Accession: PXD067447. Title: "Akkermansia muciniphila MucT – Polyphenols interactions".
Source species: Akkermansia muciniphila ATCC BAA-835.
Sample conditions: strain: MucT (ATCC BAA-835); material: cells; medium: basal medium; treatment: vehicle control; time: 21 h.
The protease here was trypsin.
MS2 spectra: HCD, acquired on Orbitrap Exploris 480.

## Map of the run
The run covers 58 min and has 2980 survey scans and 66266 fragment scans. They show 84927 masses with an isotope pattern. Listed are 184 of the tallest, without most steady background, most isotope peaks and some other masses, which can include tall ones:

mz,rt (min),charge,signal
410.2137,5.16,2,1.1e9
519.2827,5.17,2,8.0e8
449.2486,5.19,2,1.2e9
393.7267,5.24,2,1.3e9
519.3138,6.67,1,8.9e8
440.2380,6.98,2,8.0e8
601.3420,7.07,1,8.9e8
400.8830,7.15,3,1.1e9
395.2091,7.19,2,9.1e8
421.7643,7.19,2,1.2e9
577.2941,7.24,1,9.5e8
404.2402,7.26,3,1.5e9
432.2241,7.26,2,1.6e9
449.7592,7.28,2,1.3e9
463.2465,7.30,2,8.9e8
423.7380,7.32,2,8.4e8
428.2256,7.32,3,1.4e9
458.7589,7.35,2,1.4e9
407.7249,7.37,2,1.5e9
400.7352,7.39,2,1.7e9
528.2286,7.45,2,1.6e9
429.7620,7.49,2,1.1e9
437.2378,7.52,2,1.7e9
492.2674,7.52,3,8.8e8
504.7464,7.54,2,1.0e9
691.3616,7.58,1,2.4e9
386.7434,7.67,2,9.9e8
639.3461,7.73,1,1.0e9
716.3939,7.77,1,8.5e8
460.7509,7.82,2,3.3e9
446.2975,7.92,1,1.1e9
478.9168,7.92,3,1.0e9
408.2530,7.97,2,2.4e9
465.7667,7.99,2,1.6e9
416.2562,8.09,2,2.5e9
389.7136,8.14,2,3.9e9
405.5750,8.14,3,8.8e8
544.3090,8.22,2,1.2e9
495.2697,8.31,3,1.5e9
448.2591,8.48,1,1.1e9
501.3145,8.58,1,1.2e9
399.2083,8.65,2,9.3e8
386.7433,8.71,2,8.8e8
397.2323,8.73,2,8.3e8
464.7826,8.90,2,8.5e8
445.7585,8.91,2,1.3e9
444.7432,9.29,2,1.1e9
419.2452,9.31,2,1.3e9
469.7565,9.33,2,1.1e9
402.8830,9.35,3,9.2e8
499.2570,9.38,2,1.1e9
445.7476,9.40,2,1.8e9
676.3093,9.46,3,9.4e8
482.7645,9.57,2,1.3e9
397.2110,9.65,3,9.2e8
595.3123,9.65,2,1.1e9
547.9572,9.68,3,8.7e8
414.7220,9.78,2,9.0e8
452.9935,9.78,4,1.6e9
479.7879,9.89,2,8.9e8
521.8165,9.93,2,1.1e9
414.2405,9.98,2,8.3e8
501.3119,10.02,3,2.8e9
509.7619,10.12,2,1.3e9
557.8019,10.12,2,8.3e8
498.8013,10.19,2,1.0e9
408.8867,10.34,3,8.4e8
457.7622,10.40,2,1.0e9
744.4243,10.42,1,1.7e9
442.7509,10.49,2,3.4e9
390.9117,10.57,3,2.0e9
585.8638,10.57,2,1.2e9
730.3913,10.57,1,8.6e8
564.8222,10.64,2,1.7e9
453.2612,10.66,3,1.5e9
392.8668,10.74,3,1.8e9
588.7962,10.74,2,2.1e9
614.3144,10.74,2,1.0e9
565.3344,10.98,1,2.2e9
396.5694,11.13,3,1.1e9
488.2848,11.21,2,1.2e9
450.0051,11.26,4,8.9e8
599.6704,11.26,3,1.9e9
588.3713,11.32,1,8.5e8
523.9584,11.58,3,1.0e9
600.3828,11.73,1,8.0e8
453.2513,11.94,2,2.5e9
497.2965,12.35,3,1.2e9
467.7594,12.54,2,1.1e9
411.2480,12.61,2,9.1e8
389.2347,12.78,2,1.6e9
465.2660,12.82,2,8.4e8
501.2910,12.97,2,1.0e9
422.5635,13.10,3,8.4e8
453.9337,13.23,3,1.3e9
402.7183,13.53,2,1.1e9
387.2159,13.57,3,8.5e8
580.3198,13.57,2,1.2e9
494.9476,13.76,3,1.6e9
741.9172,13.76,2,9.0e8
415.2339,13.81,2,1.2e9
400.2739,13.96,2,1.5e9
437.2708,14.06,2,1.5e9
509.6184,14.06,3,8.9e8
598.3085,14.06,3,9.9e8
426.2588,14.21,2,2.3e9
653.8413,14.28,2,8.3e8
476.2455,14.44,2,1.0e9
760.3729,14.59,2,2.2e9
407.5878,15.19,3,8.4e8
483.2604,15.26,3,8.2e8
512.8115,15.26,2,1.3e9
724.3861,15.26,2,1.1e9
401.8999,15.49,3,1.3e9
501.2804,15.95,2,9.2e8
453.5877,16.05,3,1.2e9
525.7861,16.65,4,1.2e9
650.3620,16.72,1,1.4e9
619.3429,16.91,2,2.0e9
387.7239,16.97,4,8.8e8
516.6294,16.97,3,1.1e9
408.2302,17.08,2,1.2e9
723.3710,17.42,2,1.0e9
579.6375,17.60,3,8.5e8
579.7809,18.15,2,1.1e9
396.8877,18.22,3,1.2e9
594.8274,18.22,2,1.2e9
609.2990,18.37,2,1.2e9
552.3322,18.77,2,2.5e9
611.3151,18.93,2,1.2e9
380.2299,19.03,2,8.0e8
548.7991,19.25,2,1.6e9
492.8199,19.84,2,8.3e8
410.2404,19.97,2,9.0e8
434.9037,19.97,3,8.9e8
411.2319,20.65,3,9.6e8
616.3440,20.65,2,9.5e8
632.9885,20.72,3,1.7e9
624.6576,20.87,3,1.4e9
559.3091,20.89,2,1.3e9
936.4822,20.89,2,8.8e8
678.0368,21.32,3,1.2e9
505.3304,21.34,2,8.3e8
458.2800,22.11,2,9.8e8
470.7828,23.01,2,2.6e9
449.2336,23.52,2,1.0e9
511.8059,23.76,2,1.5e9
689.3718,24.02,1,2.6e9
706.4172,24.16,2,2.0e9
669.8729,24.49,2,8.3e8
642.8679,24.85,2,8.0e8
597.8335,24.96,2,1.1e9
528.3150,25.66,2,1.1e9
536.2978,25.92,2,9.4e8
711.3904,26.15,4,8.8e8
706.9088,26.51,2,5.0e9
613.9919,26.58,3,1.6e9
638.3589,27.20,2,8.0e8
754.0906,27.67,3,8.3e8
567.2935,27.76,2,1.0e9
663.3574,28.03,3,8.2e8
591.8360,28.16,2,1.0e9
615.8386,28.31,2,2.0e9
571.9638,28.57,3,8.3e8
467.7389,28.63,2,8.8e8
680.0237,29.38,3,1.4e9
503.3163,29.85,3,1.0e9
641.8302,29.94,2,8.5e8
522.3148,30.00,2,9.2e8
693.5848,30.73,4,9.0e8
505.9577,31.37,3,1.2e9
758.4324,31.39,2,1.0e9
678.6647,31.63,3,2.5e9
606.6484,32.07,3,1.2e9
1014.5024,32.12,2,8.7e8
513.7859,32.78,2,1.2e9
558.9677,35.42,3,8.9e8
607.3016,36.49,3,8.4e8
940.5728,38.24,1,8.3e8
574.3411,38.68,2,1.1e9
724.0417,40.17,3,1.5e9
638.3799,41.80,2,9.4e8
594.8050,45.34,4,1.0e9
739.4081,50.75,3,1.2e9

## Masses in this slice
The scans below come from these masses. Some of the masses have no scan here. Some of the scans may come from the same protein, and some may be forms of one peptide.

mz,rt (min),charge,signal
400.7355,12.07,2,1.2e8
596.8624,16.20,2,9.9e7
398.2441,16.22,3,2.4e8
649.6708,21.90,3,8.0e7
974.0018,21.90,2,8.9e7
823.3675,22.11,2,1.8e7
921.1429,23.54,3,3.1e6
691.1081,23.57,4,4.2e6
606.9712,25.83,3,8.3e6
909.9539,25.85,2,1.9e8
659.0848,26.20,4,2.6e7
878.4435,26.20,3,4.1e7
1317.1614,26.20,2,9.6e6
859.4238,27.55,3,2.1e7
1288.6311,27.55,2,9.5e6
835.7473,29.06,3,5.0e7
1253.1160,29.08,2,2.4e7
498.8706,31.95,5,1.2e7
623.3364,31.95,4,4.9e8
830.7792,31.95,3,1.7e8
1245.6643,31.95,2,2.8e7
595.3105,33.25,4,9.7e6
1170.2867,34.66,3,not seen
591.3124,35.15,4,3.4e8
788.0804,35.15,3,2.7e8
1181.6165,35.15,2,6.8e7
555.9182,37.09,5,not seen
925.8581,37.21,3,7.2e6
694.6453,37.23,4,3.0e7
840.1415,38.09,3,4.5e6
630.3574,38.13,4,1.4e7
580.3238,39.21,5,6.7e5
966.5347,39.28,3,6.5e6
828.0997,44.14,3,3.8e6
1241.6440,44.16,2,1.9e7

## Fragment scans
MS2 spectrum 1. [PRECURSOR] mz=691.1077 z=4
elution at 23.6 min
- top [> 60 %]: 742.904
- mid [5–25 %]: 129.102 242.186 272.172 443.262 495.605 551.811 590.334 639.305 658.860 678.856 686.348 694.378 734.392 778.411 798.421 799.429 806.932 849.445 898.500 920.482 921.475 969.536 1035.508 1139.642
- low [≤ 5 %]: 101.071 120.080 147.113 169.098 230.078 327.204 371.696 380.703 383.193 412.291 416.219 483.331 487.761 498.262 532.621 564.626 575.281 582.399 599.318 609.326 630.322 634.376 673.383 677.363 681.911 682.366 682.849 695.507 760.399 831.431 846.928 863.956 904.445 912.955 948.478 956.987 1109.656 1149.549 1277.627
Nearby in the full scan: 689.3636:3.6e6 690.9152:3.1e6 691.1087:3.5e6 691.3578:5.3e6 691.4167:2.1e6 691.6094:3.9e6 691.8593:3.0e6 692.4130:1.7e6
Matched peaks:
ion	m/z
y13²⁺	742.90
y9²⁺	551.81
y1-H2O	129.10
y13³⁺	495.61
b8	849.45
y12²⁺	694.38
y14-NH3²⁺	798.42
b10	1035.51
y16²⁺	921.48
b5	590.33
y11²⁺	658.86
y13-NH3²⁺	734.39
b12²⁺	639.31
b9	920.48
b7	778.41
b4	443.26
y14²⁺	806.93
y10²⁺	609.33
y15²⁺	863.96
b7-H2O	760.40
Imm-Q	101.07
b8-H2O²⁺	416.22
b6	677.36
Imm-F	120.08
y16-NH3²⁺	912.96
y17²⁺	956.99
b11	1149.55
b11²⁺	575.28
internal-DN	230.08
y17-NH3²⁺	948.48
y1	147.11
b8-H2O	831.43
b7-H2O²⁺	380.70
internal-PA	169.10
internal-PAVD	383.19
Candidate: KSQVFSTAADNQPAVDIRICQGERK 99%
Probable co-eluting peptide: LKGLAVISTPEPR/2 at m/z 690.92, with b2 242.19, y2 272.17, b4 412.29, b5 483.33, b6 582.40, y5 599.32, y6 686.35, y7 799.43, y8 898.50, y9 969.54, b11 1109.66, y11 1139.64

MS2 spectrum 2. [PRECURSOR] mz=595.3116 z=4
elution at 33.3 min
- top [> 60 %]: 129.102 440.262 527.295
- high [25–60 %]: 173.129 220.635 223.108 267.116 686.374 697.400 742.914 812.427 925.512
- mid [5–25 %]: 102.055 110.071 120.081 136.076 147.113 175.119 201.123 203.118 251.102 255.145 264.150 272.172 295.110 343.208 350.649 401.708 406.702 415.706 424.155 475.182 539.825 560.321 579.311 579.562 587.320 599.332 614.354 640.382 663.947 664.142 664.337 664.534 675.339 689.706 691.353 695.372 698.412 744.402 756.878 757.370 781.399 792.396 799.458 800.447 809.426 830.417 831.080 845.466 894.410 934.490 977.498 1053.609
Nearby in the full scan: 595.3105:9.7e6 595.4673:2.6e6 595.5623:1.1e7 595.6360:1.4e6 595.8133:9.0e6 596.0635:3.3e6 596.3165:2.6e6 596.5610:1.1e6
Matched peaks:
ion	m/z
y4	440.26
y5	527.30
y14²⁺	742.91
y8	812.43
y4²⁺	220.64
y9	925.51
y7	697.40
y13²⁺	686.37
a2	267.12
internal-IS-CO	173.13
Imm-F	120.08
y5²⁺	264.15
y15²⁺	799.46
y3	343.21
y2	272.17
internal-IS	201.12
precursor-CH4SO⁴⁺	579.31
precursor-CH4SO⁴⁺ isotope	579.56
y19³⁺	695.37
b2	295.11
y2-NH3	255.15
y20³⁺	744.40
b7	894.41
y10	1053.61
Imm-E	102.06
b3	424.16
y1	175.12
b4-CH4SO	475.18
y6	640.38
Candidate: M(+15.99)FEDNKLLGNFKLDGISPAPR 99%

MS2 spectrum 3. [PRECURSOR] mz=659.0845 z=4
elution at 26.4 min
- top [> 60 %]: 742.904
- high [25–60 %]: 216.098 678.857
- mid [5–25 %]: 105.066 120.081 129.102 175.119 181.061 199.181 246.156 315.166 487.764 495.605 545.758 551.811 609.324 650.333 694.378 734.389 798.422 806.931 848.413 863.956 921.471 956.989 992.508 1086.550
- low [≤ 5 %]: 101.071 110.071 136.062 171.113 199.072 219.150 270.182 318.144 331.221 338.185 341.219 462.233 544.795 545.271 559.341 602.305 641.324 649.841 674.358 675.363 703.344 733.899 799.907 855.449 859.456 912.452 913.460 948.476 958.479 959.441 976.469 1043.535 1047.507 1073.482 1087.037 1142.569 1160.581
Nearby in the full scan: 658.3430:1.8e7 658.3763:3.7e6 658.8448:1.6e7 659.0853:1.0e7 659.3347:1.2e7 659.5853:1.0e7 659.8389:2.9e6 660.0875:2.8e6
Against scan 1, this peptide measures about 128.09 Da lighter. The peaks in common include scan 1's y10²⁺, y12²⁺, y13²⁺, y13³⁺, y14²⁺, y15²⁺, y16²⁺ and y17²⁺. Moved by the same mass: scan 1's b4 to 315.17 (b3 here), b5 to 462.23 (b4 here).
Matched peaks:
ion	m/z
y13²⁺	742.90
b2	216.10
y9²⁺	551.81
b3	315.17
y12²⁺	694.38
y16²⁺	921.47
y17²⁺	956.99
y1-H2O	129.10
y13³⁺	495.61
y15²⁺	863.96
Imm-F	120.08
y13-NH3²⁺	734.39
y14-NH3²⁺	798.42
y18²⁺	992.51
y14²⁺	806.93
y20²⁺	1086.55
y10²⁺	609.32
Imm-Q	101.07
internal-AV	171.11
b4	462.23
b18-H2O²⁺	948.48
b2-NH3	199.07
y13-H2O²⁺	733.90
y15-NH3²⁺	855.45
b7-H2O	703.34
Candidate: SQVFSTAADNQPAVDIRICQGERK 99%

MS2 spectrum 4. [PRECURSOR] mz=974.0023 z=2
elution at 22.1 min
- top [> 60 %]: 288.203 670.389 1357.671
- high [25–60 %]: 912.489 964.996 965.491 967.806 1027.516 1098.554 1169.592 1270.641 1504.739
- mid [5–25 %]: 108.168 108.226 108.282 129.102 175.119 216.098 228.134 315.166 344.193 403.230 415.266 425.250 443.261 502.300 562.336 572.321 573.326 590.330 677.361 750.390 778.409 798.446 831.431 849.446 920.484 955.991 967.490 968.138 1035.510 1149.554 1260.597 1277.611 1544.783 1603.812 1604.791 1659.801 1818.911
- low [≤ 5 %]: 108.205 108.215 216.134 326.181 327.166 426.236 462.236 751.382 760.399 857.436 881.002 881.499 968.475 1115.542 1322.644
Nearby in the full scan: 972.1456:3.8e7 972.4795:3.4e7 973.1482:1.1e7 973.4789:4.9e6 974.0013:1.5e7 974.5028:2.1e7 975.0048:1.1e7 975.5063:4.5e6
Relative to scan 1, the neutral mass is about 814.41 Da lighter. Recurring here: scan 1's b4, b5, b6, b7, b8, b9, b10 and b11.
Matched peaks:
ion	m/z
y2	288.20
y13	1357.67
y6	670.39
y14	1504.74
y8	912.49
y10	1098.55
precursor-NH3²⁺	965.49
y11	1169.59
y12	1270.64
precursor-H2O²⁺	965.00
y9	1027.52
b4	443.26
b10	1035.51
b5	590.33
y3	403.23
b16	1659.80
b12	1277.61
internal-SQV	315.17
a4	415.27
y15	1603.81
b8	849.45
y1	175.12
a5	562.34
b6	677.36
b7	778.41
y7	798.45
b9	920.48
b3	344.19
internal-SQ	216.10
b11	1149.55
y17	1818.91
b4-H2O	425.25
b15	1544.78
b8-H2O	831.43
internal-QV	228.13
b12-NH3	1260.60
y4	502.30
b5-H2O	572.32
b4-NH3	426.24
b2	216.13
b3-H2O	326.18
internal-SQVF	462.24
b3-NH3	327.17
b7-H2O	760.40
y16-H2O²⁺	857.44
Candidate: KSQVFSTAADNQPAVDIR 99%

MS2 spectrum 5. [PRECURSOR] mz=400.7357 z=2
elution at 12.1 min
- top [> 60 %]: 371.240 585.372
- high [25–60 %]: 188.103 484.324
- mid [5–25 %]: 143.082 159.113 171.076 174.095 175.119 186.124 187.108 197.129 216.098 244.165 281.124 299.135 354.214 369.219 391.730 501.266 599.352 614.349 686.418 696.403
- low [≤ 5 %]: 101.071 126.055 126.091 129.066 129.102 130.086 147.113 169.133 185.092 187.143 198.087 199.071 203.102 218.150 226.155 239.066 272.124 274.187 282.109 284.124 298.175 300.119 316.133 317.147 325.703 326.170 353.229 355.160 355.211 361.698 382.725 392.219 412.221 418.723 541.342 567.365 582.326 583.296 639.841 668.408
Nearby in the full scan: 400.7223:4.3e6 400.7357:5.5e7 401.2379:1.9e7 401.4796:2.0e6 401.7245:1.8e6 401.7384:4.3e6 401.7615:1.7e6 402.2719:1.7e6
Matched peaks:
ion	m/z
y3	371.24
y5	585.37
y4	484.32
a2	188.10
b2	216.10
y1	175.12
y3-NH3	354.21
b3-H2O	299.14
precursor-H2O²⁺	391.73
y6	686.42
internal-PV	197.13
precursor-NH3²⁺	392.22
y5-H2O	567.37
internal-TT-H2O	185.09
b2-H2O	198.09
b3-NH3	300.12
internal-PV-CO	169.13
y3-H2O	353.23
b2-NH3	199.07
y2	274.19
internal-TT	203.10
y6-H2O	668.41
b4-H2O	412.22
b3	317.15
Candidate: NTTIPVR 99%

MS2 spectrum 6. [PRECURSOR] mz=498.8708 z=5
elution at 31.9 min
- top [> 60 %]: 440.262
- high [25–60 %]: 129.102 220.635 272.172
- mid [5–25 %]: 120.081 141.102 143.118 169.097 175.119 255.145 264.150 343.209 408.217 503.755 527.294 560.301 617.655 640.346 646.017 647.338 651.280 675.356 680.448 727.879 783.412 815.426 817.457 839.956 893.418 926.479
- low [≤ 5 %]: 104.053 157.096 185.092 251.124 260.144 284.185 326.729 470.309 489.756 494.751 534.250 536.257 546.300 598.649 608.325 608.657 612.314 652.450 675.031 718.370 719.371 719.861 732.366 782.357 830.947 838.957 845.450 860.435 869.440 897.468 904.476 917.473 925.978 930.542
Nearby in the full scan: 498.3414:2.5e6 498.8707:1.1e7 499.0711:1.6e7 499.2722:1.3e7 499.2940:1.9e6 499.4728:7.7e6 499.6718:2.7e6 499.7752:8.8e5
Against scan 2, the neutral mass is about 112.10 Da heavier. The peaks in common include scan 2's y1, y2, y3, y4, y4²⁺, y5 and y5²⁺. Shifted by that mass: that scan's b3 to 536.26 (b4 here).
Matched peaks:
ion	m/z
y4	440.26
y4²⁺	220.64
y2	272.17
y3	343.21
y5	527.29
y5²⁺	264.15
y2-NH3	255.15
b16³⁺	617.66
b14²⁺	839.96
b9²⁺	560.30
internal-PA-CO	141.10
y1	175.12
b13²⁺	783.41
b5	651.28
b16²⁺ isotope	926.48
internal-PA	169.10
Imm-F	120.08
b8²⁺	503.76
b7	893.42
b12²⁺	719.37
b8-H2O²⁺	494.75
b16²⁺	925.98
b15²⁺	897.47
internal-SP-CO	157.10
b2	260.14
Imm-M	104.05
b4	536.26
b14-H2O²⁺	830.95
internal-SP	185.09
b15³⁺	598.65
b16-NH3²⁺	917.47
Candidate: KMFEDNKLLGNFKLDGISPAPR 99%
Probable co-eluting peptide: SIRLPIPALTEER/3 at m/z 498.96, with b4 470.31, y4 534.25, y5 647.34, b6 680.45, y6 718.37, y7 815.43

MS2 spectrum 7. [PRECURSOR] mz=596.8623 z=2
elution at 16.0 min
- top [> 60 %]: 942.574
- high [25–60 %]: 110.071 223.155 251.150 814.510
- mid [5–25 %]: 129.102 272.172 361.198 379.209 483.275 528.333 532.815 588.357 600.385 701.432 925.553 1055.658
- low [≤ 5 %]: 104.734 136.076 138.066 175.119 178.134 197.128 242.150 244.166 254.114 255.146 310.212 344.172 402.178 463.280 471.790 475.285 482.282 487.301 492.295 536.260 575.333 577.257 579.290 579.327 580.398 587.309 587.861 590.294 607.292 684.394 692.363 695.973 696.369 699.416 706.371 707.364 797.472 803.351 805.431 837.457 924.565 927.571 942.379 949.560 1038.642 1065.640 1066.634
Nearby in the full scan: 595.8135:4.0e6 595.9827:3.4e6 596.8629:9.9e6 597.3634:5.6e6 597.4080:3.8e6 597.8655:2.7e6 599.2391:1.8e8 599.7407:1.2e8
Matched peaks:
ion	m/z
y8	942.57
a2	223.16
b2	251.15
Imm-H	110.07
y7	814.51
y9	1055.66
y6	701.43
b3-H2O	361.20
y1-H2O	129.10
y8-NH3	925.55
b3	379.21
y5	600.39
y9²⁺	528.33
precursor-H2O²⁺	587.86
b4	492.30
y8-H2O	924.57
b8²⁺	475.29
y4	487.30
y2	244.17
internal-IQ	242.15
b8	949.56
b5-H2O	575.33
y8²⁺	471.79
y8-NH3²⁺	463.28
Candidate: HIQLTLSRPK 99%
Probable co-eluting peptide: NGGHAVAVYNPEDETGR/3 at m/z 595.94, with y1 175.12, b6 536.26, y5 577.26, b7 607.29, y7 803.35

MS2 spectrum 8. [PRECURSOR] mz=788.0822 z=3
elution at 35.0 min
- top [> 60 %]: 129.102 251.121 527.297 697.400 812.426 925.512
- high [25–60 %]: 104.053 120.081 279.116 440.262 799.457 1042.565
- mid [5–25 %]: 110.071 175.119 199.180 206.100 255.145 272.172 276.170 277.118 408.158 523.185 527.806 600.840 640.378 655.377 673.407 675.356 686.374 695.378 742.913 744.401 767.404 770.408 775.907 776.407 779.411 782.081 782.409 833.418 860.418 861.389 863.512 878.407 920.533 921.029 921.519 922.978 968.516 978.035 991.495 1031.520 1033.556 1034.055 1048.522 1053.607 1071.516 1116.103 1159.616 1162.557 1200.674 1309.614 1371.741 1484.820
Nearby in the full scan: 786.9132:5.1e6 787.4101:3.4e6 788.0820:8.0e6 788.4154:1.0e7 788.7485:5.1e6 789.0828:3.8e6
Against scan 2, this peptide measures about 15.99 Da lighter. Recurring here: scan 2's y8, y9, y10, y13²⁺, y14²⁺, y15²⁺, y19³⁺ and y20³⁺. Moved by the same mass: scan 2's b2 to 279.12, b3 to 408.16, b7 to 878.41.
Matched peaks:
ion	m/z
y9	925.51
y8	812.43
a2	251.12
y7	697.40
y5	527.30
b2	279.12
y19²⁺	1042.57
Imm-F	120.08
Imm-M	104.05
y4	440.26
y15²⁺	799.46
y14²⁺	742.91
y18²⁺	978.04
y13²⁺	686.37
y17²⁺ isotope	921.03
y10	1053.61
y19-NH3²⁺	1034.06
y20³⁺	744.40
precursor-NH3³⁺	782.41
y20²⁺	1116.10
b7	878.41
y13	1371.74
b8	991.50
y17²⁺	920.53
b13²⁺ isotope	776.41
b14²⁺	833.42
b13²⁺	775.91
internal-FK	276.17
y6	640.38
y19³⁺	695.38
b3	408.16
y16²⁺	863.51
b10	1162.56
b11	1309.61
y2-NH3	255.15
y1	175.12
y11²⁺	600.84
y19-H2O²⁺	1033.56
b4	523.19
y2	272.17
y14	1484.82
b7-NH3	861.39
y11	1200.67
internal-FE	277.12
precursor-H2O³⁺	782.08
b9	1048.52
Candidate: MFEDNKLLGNFKLDGISPAPR 99%

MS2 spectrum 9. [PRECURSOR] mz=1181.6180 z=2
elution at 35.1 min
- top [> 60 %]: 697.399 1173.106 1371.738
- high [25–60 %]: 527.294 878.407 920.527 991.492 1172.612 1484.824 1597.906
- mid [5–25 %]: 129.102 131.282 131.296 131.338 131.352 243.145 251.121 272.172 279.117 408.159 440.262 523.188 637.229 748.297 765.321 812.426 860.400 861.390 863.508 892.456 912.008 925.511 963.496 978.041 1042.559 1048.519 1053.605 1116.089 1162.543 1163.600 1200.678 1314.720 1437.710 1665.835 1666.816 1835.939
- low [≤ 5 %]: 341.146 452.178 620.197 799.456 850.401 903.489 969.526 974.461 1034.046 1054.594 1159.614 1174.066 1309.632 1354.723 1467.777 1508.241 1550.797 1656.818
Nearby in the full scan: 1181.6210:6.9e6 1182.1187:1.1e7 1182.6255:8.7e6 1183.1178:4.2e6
The same neutral mass as scan 8, at another charge and at about the same time. Recurring here: that scan's y13, y14, y15²⁺, y16²⁺, y17²⁺, y18²⁺, y19²⁺ and y20²⁺.
Matched peaks:
ion	m/z
y7	697.40
precursor-NH3²⁺	1173.11
y13	1371.74
y14	1484.82
y17²⁺	920.53
b7	878.41
b8	991.49
precursor-H2O²⁺	1172.61
y15	1597.91
y5	527.29
b14	1665.84
y8	812.43
y4	440.26
y9	925.51
y12	1314.72
y11	1200.68
y10	1053.61
y18²⁺	978.04
b6	765.32
b7-H2O	860.40
y19²⁺	1042.56
y16²⁺	863.51
b5	637.23
y2	272.17
b6-NH3	748.30
a8	963.50
y17-NH3²⁺	912.01
b4	523.19
b9	1048.52
a2	251.12
b12	1437.71
b2	279.12
y20²⁺	1116.09
internal-NK	243.15
b3	408.16
b16	1835.94
y13-NH3	1354.72
y15²⁺	799.46
b13	1550.80
y19-NH3²⁺	1034.05
b8-NH3	974.46
b11	1309.63
b5-NH3	620.20
y18-NH3²⁺	969.53
Candidate: MFEDNKLLGNFKLDGISPAPR 99%

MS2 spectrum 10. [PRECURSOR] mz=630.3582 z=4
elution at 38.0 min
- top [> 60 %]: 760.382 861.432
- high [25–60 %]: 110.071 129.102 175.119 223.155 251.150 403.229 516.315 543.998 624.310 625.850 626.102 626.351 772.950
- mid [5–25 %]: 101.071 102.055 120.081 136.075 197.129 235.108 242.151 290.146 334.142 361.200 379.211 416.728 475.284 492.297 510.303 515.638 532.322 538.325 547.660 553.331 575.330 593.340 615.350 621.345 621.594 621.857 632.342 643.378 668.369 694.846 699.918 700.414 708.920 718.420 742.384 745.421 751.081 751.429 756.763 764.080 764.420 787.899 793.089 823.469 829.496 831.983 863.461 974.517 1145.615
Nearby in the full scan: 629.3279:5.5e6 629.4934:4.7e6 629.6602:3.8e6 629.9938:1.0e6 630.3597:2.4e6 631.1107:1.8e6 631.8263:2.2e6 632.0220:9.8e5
Compared with scan 7, the neutral mass is about 1325.69 Da heavier. Shared peaks include that scan's b2, b3, b4 and b8²⁺.
Matched peaks:
ion	m/z
y7	861.43
y6	760.38
precursor-NH3⁴⁺	626.10
Imm-H	110.07
b2	251.15
y4	516.32
a2	223.16
precursor-NH3⁴⁺ isotope	626.35
y1	175.12
b13²⁺	772.95
y3	403.23
precursor-H2O⁴⁺	625.85
y8	974.52
b17³⁺	668.37
Imm-E	102.06
b12-NH3²⁺	700.41
b8²⁺	475.28
b12²⁺	708.92
b12-H2O²⁺	699.92
b14²⁺	829.50
b13³⁺	515.64
internal-IQ	242.15
b5	593.34
b14³⁺	553.33
y2	290.15
b5-H2O	575.33
b4	492.30
b3-H2O	361.20
Imm-Q	101.07
y19³⁺	756.76
b3	379.21
Candidate: HIQLTLSRPKLEQLTEDLLDR 99%

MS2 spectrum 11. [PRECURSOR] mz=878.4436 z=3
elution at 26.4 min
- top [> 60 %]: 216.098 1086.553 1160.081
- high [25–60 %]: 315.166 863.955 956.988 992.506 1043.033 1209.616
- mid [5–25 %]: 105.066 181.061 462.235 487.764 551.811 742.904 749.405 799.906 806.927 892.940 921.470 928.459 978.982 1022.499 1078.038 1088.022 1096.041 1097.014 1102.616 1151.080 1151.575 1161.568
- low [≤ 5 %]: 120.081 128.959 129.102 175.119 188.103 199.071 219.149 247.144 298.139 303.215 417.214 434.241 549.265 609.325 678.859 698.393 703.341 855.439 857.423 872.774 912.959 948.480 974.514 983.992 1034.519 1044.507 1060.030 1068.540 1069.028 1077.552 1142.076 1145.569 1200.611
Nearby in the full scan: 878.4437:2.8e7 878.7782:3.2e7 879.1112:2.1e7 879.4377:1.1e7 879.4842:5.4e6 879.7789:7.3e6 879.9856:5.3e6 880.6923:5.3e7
Same neutral mass as scan 3, in a different charge state and at about the same time. Shared peaks include scan 3's y10²⁺, y13²⁺, y14²⁺, y15²⁺, y16²⁺, y17²⁺, y18²⁺ and y20²⁺.
Matched peaks:
ion	m/z
b2	216.10
y21²⁺	1160.08
y20²⁺	1086.55
b3	315.17
y17²⁺	956.99
y18²⁺	992.51
y19²⁺	1043.03
y15²⁺	863.96
y22²⁺	1209.62
y16²⁺	921.47
y13²⁺	742.90
y9	1102.62
y9²⁺	551.81
y21-NH3²⁺	1151.58
y20-NH3²⁺	1078.04
b4	462.24
y14²⁺	806.93
y21-H2O²⁺	1151.08
internal-VF-CO	219.15
b2-NH3	199.07
Imm-F	120.08
y10²⁺	609.33
y1-H2O	129.10
precursor-NH3³⁺	872.77
internal-VF	247.14
y19-NH3²⁺	1034.52
a4	434.24
b18-H2O²⁺	948.48
y18-NH3²⁺	983.99
y15-NH3²⁺	855.44
y10-NH3	1200.61
b3-NH3	298.14
y16-NH3²⁺	912.96
b7-H2O	703.34
b5	549.27
y2	303.22
a2	188.10
Candidate: SQVFSTAADNQPAVDIRICQGERK 99%

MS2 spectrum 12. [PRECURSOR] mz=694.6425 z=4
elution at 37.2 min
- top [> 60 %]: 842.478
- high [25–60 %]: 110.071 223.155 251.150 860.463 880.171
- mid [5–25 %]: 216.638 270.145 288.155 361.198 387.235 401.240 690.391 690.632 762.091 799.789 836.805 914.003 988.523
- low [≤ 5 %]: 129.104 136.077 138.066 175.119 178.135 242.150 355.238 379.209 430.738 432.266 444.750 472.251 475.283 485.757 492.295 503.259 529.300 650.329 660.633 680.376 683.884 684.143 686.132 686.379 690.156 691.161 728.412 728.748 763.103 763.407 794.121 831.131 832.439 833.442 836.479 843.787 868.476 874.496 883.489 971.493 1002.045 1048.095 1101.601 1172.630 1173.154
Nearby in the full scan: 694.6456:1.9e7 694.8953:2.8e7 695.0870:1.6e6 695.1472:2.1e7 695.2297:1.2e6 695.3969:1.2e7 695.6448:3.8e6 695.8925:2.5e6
Against scan 10, the neutral mass is about 257.14 Da heavier. Shared peaks include that scan's b2, b3, b4, b8²⁺ and y1. Shifted by that mass, divided by the ion's charge: that scan's y19³⁺ to 842.48 (y21³⁺ here).
Matched peaks:
ion	m/z
y21³⁺	842.48
a2	223.16
y22³⁺	880.17
b2	251.15
Imm-H	110.07
y6²⁺	387.24
y20³⁺	799.79
precursor-NH3⁴⁺	690.39
y3²⁺	216.64
y19³⁺	762.09
y15²⁺	914.00
b3-H2O	361.20
b8²⁺	475.28
internal-IQ	242.15
y7²⁺	444.75
y1	175.12
b17²⁺	1002.05
b3	379.21
y18³⁺ isotope	728.75
y3	432.27
y11²⁺	680.38
b4	492.30
y18³⁺	728.41
Candidate: HIQLTLSRPKLEQLTEDLLDRTR 99%
Probable co-eluting peptide: SSLLQPLFEQAR/2 at m/z 694.88, with b3 288.16, b4 401.24, y4 503.26, b5 529.30, y5 650.33, y6 763.41, y7 860.46, y8 988.52, y9 1101.60

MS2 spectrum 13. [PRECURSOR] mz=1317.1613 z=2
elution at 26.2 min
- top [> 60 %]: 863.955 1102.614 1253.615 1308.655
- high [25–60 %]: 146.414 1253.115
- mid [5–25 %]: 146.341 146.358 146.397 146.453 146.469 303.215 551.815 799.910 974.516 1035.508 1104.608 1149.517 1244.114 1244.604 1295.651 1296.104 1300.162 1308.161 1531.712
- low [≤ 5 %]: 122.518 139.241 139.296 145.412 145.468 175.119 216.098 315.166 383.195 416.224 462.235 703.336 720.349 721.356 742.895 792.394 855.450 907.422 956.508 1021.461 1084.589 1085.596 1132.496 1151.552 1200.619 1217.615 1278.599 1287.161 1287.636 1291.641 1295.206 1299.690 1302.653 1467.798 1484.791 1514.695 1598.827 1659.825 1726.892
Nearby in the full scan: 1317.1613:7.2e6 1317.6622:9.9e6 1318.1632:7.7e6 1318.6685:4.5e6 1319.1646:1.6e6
Same neutral mass as scan 3, in a different charge state and at about the same time. Recurring here: that scan's b2, b3, b4, y13²⁺ and y15²⁺.
Matched peaks:
ion	m/z
y15²⁺	863.96
precursor-NH3²⁺	1308.66
y9	1102.61
precursor-H2O²⁺	1308.16
b15	1531.71
b11	1149.52
b23²⁺	1244.11
y2	303.22
y15-NH3²⁺	855.45
b9	907.42
b2	216.10
y9-NH3	1085.60
y13-NH3	1467.80
y11-NH3	1299.69
b3	315.17
b11-NH3	1132.50
y21-NH3²⁺	1151.55
y13	1484.79
y10-NH3	1200.62
b4	462.24
b10	1021.46
y13²⁺	742.90
b7	721.36
y15	1726.89
y6	720.35
b8	792.39
internal-PAVD	383.20
b7-H2O	703.34
y9-H2O	1084.59
b15-NH3	1514.70
Candidate: SQVFSTAADNQPAVDIRICQGERK 99%

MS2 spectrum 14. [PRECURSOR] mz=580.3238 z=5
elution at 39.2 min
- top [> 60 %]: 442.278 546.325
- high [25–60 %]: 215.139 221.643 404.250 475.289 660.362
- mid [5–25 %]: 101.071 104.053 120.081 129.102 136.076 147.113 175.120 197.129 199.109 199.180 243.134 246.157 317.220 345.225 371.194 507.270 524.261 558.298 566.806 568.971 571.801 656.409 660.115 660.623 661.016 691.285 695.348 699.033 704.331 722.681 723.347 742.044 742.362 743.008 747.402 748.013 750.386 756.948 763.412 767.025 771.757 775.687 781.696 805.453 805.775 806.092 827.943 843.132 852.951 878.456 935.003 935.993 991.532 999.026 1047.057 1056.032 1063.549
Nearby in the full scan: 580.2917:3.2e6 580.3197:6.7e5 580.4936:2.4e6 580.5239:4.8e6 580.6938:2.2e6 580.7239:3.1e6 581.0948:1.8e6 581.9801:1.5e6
Matched peaks:
ion	m/z
y6	546.33
y5	475.29
a2	215.14
y4	404.25
b2	243.13
y1-H2O	129.10
b3	371.19
Imm-Q	101.07
y22³⁺	805.45
y1	147.11
y21³⁺	771.76
y3	317.22
y23³⁺	843.13
Candidate: LEQLTEDLLDRTRKPVLDCIAASGLK 90%

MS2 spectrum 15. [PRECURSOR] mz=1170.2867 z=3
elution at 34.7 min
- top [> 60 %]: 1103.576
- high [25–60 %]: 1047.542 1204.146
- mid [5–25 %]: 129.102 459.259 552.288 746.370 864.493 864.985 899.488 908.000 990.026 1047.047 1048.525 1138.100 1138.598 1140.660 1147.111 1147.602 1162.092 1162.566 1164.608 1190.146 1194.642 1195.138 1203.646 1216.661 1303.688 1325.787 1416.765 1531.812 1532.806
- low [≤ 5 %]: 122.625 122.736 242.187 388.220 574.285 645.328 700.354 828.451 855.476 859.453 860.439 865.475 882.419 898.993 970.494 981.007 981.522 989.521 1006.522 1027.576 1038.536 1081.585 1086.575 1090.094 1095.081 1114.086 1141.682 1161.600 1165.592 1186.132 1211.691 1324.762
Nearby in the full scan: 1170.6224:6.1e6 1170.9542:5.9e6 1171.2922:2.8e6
Matched peaks:
ion	m/z
y11	1103.58
b22²⁺ isotope	1204.15
b19²⁺ isotope	1047.54
b22-NH3²⁺	1195.14
y13	1303.69
b19²⁺	1047.05
b21-NH3²⁺	1138.60
b22²⁺	1203.65
y1-H2O	129.10
y8	746.37
y12	1216.66
b21²⁺	1147.11
b18²⁺ isotope	990.03
b8	899.49
b21-H2O²⁺	1138.10
b22-H2O²⁺	1194.64
b17²⁺	908.00
y11²⁺	552.29
precursor-NH3³⁺	1164.61
b10	1140.66
y15 isotope	1532.81
y5	459.26
y14	1416.77
b16²⁺	864.49
y15	1531.81
y7	645.33
b18-NH3²⁺	981.01
y9	859.45
b18²⁺	989.52
y10	1006.52
b9	1027.58
b11	1211.69
b6	700.35
y6	574.29
b20-NH3²⁺	1095.08
b17-H2O²⁺	898.99
b7	828.45
b16-H2O²⁺	855.48
y4	388.22
b2	242.19
b19-NH3²⁺	1038.54
Candidate: IKEEAEKAKIALSSTQSYDISLPFITADASGPK 99%

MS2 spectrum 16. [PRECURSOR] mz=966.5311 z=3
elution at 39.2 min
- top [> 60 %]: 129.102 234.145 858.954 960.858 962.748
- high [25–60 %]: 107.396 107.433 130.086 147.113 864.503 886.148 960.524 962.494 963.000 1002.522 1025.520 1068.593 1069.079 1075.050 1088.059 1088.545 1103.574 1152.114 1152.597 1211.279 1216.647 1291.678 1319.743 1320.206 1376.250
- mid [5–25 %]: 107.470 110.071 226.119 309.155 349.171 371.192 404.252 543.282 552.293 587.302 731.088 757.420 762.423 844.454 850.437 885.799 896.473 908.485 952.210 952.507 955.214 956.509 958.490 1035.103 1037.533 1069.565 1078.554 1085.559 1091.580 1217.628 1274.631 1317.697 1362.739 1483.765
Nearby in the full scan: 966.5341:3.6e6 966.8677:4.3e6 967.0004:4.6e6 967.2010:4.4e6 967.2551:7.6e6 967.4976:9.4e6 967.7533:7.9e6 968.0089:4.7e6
Same neutral mass as scan 14, in a different charge state and at about the same time. Shared peaks include that scan's b3, y1 and y4.
Matched peaks:
ion	m/z
y1-H2O	129.10
precursor-NH3³⁺	960.86
y1	147.11
y16²⁺	864.50
precursor-H2O³⁺	960.52
b25²⁺	1376.25
b10-H2O	1152.60
y1-NH3	130.09
b18²⁺	1068.59
y19²⁺	1035.10
b3	371.19
y8	762.42
y4	404.25
Candidate: LEQLTEDLLDRTRKPVLDCIAASGLK 60%
Probable co-eluting peptide: SLRAETVSSATLTNMKTEEVPQTVNVITRDLMDSK/4 at m/z 967.00, with y2 234.15, y3 349.17, b7 757.42, b8 844.45, b10 1002.52, y9 1078.55, b11 1103.57, y11 1291.68

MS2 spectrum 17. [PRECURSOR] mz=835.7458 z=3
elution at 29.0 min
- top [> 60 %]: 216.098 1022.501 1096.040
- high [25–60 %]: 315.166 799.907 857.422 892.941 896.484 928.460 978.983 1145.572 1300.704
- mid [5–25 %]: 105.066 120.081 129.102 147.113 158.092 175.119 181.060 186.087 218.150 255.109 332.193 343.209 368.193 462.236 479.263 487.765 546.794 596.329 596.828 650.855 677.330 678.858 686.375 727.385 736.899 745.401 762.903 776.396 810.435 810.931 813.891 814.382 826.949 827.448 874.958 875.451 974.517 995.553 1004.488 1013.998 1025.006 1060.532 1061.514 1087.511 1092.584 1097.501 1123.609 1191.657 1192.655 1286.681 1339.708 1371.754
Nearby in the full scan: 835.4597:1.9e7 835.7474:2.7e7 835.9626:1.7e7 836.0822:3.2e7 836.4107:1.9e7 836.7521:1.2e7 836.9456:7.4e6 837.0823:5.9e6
Compared with scan 13, this peptide measures about 128.09 Da lighter. Shared peaks include scan 13's b2, b3 and b4. Shifted by that mass, divided by the ion's charge: scan 13's y2 to 175.12 (y1 here), y9 to 974.52 (y8 here), y13²⁺ to 678.86 (y12²⁺ here), y15²⁺ to 799.91 (y14²⁺ here).
Matched peaks:
ion	m/z
b2	216.10
y20²⁺	1096.04
y19²⁺	1022.50
b3	315.17
y17²⁺	928.46
y16²⁺	892.94
y18²⁺	978.98
y14²⁺	799.91
y21²⁺	1145.57
y15²⁺	857.42
internal-QG	186.09
y8	974.52
y12²⁺	678.86
y8²⁺	487.77
b4	462.24
Imm-F	120.08
y1	175.12
y1-NH3	158.09
y20-NH3²⁺	1087.51
Candidate: SQVFSTAADNQPAVDIRICQGER 99%
Probable co-eluting peptide: TKRPFDAYLVFNAK/2 at m/z 835.46, with y1 147.11, y2 218.15, y3 332.19, y4 479.26, b6 745.40, b9 1092.58, b10 1191.66

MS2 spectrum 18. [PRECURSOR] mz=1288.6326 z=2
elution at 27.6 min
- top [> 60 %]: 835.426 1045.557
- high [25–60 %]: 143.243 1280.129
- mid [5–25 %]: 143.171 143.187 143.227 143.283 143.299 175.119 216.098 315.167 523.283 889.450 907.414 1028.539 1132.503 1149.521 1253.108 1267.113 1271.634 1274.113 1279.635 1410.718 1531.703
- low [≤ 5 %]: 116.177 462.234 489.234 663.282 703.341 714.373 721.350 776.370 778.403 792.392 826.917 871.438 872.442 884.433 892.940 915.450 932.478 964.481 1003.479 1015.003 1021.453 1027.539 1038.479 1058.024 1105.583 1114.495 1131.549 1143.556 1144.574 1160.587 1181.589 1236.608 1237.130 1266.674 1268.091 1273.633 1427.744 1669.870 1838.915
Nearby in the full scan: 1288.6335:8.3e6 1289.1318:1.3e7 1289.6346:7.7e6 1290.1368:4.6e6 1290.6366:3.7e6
Relative to scan 17, the neutral mass is about 71.04 Da heavier. Shared peaks include scan 17's b2, b3, b4 and y1. Shifted by that mass, divided by the ion's charge: scan 17's y8 to 1045.56, y12²⁺ to 714.37, y14²⁺ to 835.43, y15²⁺ to 892.94, y19²⁺ to 1058.02.
Matched peaks:
ion	m/z
y14²⁺	835.43
y8	1045.56
precursor-NH3²⁺	1280.13
y1	175.12
b11	1149.52
b15	1531.70
precursor-H2O²⁺	1279.64
y12-NH3	1410.72
b2	216.10
b9	907.41
b3	315.17
y8-NH3	1028.54
b11-NH3	1132.50
y6	776.37
y22-NH3²⁺	1236.61
y14-NH3²⁺	826.92
y5	663.28
y12²⁺	714.37
b4	462.23
y20²⁺	1131.55
y13²⁺	778.40
y9-NH3	1143.56
y8-H2O	1027.54
y15²⁺	892.94
y12	1427.74
b8	792.39
b7-H2O	703.34
y7-NH3	915.45
b10	1021.45
y9	1160.59
y15-NH3²⁺	884.43
y7	932.48
b7	721.35
y19²⁺	1058.02
y4	489.23
Candidate: SQVFSTAADNQPAVDIRIC(+71.04)QGER 90%

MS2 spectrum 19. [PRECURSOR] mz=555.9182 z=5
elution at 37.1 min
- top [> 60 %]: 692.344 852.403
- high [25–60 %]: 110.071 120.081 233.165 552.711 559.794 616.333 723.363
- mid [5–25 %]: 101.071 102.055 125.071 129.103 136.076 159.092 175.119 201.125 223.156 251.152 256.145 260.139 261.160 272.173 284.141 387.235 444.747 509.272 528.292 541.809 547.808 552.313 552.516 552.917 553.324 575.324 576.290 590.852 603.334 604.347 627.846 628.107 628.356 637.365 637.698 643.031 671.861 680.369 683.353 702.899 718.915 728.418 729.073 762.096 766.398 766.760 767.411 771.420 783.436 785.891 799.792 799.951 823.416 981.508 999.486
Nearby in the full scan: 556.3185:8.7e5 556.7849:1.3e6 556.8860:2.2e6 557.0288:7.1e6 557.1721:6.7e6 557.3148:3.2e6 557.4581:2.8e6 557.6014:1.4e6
The same neutral mass as scan 12, at another charge and at about the same time. Recurring here: scan 12's b2, y1, y6²⁺, y7²⁺, y11²⁺, y18³⁺, y19³⁺ and y20³⁺.
Matched peaks:
ion	m/z
y9²⁺	559.79
y10²⁺	616.33
Imm-H	110.07
y6²⁺	387.24
y8²⁺	509.27
a2	223.16
y18³⁺	728.42
y20³⁺	799.79
b2	251.15
b5-H2O	575.32
precursor-NH3⁵⁺	552.52
Imm-E	102.06
y11²⁺	680.37
y11-NH3²⁺	671.86
precursor-H2O⁵⁺	552.31
y19³⁺	762.10
y1	175.12
y7²⁺	444.75
b14³⁺	553.32
Imm-Q	101.07
Candidate: HIQLTLSRPKLEQLTEDLLDRTR 99%

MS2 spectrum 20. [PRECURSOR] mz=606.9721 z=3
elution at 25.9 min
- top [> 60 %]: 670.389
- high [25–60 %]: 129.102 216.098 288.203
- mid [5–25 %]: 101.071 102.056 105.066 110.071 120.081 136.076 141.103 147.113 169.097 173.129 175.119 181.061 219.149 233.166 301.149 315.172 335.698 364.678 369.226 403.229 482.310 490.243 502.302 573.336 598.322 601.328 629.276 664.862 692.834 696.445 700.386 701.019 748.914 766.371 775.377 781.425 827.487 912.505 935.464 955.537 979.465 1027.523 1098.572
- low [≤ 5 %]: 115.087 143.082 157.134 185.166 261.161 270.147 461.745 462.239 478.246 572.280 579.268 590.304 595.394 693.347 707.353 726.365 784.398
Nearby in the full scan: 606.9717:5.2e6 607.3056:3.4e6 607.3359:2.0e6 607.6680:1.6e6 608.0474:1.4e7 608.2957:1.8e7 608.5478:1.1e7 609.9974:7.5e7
Against scan 4, the neutral mass is about 128.10 Da lighter. Recurring here: scan 4's y1, y2, y3, y4, y6, y8, y9 and y10. Shifted by that mass: that scan's b3 to 216.10 (b2 here), b4 to 315.17 (b3 here), b5 to 462.24 (b4 here).
Matched peaks:
ion	m/z
y6	670.39
b2	216.10
y2	288.20
Imm-F	120.08
b3	315.17
y1	175.12
y6²⁺	335.70
y5	573.34
y3	403.23
Imm-Q	101.07
y9	1027.52
y7-NH3	781.43
internal-PA	169.10
b8-NH3	775.38
y4	502.30
y8	912.51
internal-PA-CO	141.10
y10	1098.57
b4	462.24
internal-AA-CO	115.09
internal-AA	143.08
Candidate: SQVFSTAADNQPAVDIR 99%

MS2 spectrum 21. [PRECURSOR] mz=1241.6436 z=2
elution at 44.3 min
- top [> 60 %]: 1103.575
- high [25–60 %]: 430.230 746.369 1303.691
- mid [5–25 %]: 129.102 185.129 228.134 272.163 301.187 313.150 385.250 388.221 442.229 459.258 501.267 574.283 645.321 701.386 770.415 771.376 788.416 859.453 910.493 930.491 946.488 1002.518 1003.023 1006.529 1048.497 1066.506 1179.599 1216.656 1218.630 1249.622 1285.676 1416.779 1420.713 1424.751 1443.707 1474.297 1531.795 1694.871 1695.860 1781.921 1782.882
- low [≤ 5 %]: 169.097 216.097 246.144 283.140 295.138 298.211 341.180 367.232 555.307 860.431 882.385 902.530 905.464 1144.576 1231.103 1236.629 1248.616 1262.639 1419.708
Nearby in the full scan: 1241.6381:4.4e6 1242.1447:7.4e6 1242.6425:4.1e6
Compared with scan 15, this peptide measures about 1026.57 Da lighter. The peaks in common include that scan's y8, y9, y10, y11, y12, y13, y14 and y15. Moved by the same mass: that scan's b11 to 185.13 (b2 here).
Matched peaks:
ion	m/z
y11	1103.58
y13	1303.69
y8	746.37
y15	1531.80
y12	1216.66
b10	1066.51
y14	1416.78
y5	459.26
y1-H2O	129.10
y6	574.28
y7	645.32
y17	1781.92
b7	701.39
y16 isotope	1695.86
y9	859.45
y4	388.22
b2	185.13
b11	1179.60
y16	1694.87
b4	385.25
b8-H2O	770.42
y5-NH3	442.23
y18-H2O²⁺	946.49
y13-H2O	1285.68
internal-ASGP	313.15
b10-H2O	1048.50
internal-ALS	272.16
b8	788.42
y10	1006.53
y3	301.19
b12-H2O isotope	1249.62
b3	298.21
b6-H2O	555.31
b12-H2O	1248.62
b4-H2O	367.23
internal-QS	216.10
Candidate: IALSSTQSYDISLPFITADASGPK 99%

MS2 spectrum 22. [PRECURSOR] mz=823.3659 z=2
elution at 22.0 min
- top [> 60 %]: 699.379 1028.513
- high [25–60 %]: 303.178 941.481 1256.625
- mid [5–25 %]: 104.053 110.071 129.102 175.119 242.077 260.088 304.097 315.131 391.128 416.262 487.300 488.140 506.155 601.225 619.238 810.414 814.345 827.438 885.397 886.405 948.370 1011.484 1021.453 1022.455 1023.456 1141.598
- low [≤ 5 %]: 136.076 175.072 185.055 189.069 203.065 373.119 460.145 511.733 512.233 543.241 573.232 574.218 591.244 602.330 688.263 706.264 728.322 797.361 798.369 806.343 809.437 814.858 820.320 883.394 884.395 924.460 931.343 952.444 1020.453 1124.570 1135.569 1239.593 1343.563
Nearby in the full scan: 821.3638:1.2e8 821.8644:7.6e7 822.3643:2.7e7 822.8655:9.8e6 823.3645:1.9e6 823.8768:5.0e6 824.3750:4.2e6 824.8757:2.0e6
Matched peaks: nothing assigned
Candidate: no peptide assigned

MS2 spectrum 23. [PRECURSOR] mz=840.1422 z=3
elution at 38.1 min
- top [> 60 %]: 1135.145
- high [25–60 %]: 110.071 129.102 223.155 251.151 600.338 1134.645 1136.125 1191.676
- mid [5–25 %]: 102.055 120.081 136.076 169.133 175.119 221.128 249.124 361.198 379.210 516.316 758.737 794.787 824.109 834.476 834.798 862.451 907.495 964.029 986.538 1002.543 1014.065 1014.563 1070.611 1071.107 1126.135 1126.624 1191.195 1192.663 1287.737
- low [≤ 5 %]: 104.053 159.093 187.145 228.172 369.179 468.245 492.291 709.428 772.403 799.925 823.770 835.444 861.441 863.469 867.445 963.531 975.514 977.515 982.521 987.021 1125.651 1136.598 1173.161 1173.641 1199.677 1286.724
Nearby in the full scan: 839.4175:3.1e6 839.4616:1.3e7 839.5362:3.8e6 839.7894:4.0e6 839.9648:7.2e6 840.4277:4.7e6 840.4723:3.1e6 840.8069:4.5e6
The same neutral mass as scan 10, at another charge and at about the same time. The peaks in common include scan 10's b2, b3, b4, y1, y4 and y7.
Matched peaks:
ion	m/z
a2	223.16
b2	251.15
Imm-H	110.07
y19²⁺	1134.65
y18²⁺ isotope	1071.11
y1	175.12
y19-NH3²⁺	1126.14
b3-H2O	361.20
y4	516.32
y18²⁺	1070.61
precursor-NH3³⁺	834.48
y17²⁺	1014.07
y20²⁺	1191.20
y16²⁺ isotope	964.03
Imm-E	102.06
b3	379.21
internal-PKLEQL	709.43
y7	861.44
y16²⁺	963.53
b4	492.29
y14²⁺	863.47
Candidate: HIQLTLSRPKLEQLTEDLLDR 90%

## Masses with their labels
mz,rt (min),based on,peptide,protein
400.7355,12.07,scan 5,NTTIPVR,dnaK
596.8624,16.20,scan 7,HIQLTLSRPK,dnaK
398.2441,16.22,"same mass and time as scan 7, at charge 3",HIQLTLSRPK,dnaK
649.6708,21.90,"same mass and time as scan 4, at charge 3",KSQVFSTAADNQPAVDIR,dnaK
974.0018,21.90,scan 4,KSQVFSTAADNQPAVDIR,dnaK
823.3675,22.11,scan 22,not assigned,-
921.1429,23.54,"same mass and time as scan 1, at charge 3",KSQVFSTAADNQPAVDIRICQGERK,dnaK
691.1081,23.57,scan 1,KSQVFSTAADNQPAVDIRICQGERK,dnaK
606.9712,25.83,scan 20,SQVFSTAADNQPAVDIR,dnaK
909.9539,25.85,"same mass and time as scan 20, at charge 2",SQVFSTAADNQPAVDIR,dnaK
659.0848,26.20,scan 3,SQVFSTAADNQPAVDIRICQGERK,dnaK
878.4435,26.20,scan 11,SQVFSTAADNQPAVDIRICQGERK,dnaK
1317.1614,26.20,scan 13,SQVFSTAADNQPAVDIRICQGERK,dnaK
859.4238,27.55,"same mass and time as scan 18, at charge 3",SQVFSTAADNQPAVDIRIC(+71.04)QGER,dnaK
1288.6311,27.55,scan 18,SQVFSTAADNQPAVDIRIC(+71.04)QGER,dnaK
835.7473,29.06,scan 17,SQVFSTAADNQPAVDIRICQGER,dnaK
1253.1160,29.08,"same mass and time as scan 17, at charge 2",SQVFSTAADNQPAVDIRICQGER,dnaK
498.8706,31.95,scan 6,KMFEDNKLLGNFKLDGISPAPR,dnaK
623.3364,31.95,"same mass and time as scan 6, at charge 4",KMFEDNKLLGNFKLDGISPAPR,dnaK
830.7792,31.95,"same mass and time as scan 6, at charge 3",KMFEDNKLLGNFKLDGISPAPR,dnaK
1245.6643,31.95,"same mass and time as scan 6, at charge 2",KMFEDNKLLGNFKLDGISPAPR,dnaK
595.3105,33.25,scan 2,M(+15.99)FEDNKLLGNFKLDGISPAPR,dnaK
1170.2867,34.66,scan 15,IKEEAEKAKIALSSTQSYDISLPFITADASGPK,dnaK
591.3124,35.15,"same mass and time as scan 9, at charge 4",MFEDNKLLGNFKLDGISPAPR,dnaK
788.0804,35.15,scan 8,MFEDNKLLGNFKLDGISPAPR,dnaK
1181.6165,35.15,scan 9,MFEDNKLLGNFKLDGISPAPR,dnaK
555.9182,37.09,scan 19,HIQLTLSRPKLEQLTEDLLDRTR,dnaK
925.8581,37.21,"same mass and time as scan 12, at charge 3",HIQLTLSRPKLEQLTEDLLDRTR,dnaK
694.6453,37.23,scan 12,HIQLTLSRPKLEQLTEDLLDRTR,dnaK
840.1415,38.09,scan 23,HIQLTLSRPKLEQLTEDLLDR,dnaK
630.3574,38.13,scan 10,HIQLTLSRPKLEQLTEDLLDR,dnaK
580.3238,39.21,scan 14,LEQLTEDLLDRTRKPVLDCIAASGLK,dnaK
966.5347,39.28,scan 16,LEQLTEDLLDRTRKPVLDCIAASGLK (uncertain),"dnaK, if the peptide is right"
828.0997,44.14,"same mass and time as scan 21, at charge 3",IALSSTQSYDISLPFITADASGPK,dnaK
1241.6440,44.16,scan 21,IALSSTQSYDISLPFITADASGPK,dnaK

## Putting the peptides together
- Scans 1, 2, 3, 4, 5, 6, 7, 8, 9, 10, 11, 12, 13, 14, 15, 17, 18, 19, 20, 21 and 23: 14 peptides of Chaperone protein DnaK (dnaK, B2UKV6). These scans cover residues 259-327 and 412-464 of its 642 residues. Scan 16 may belong here too.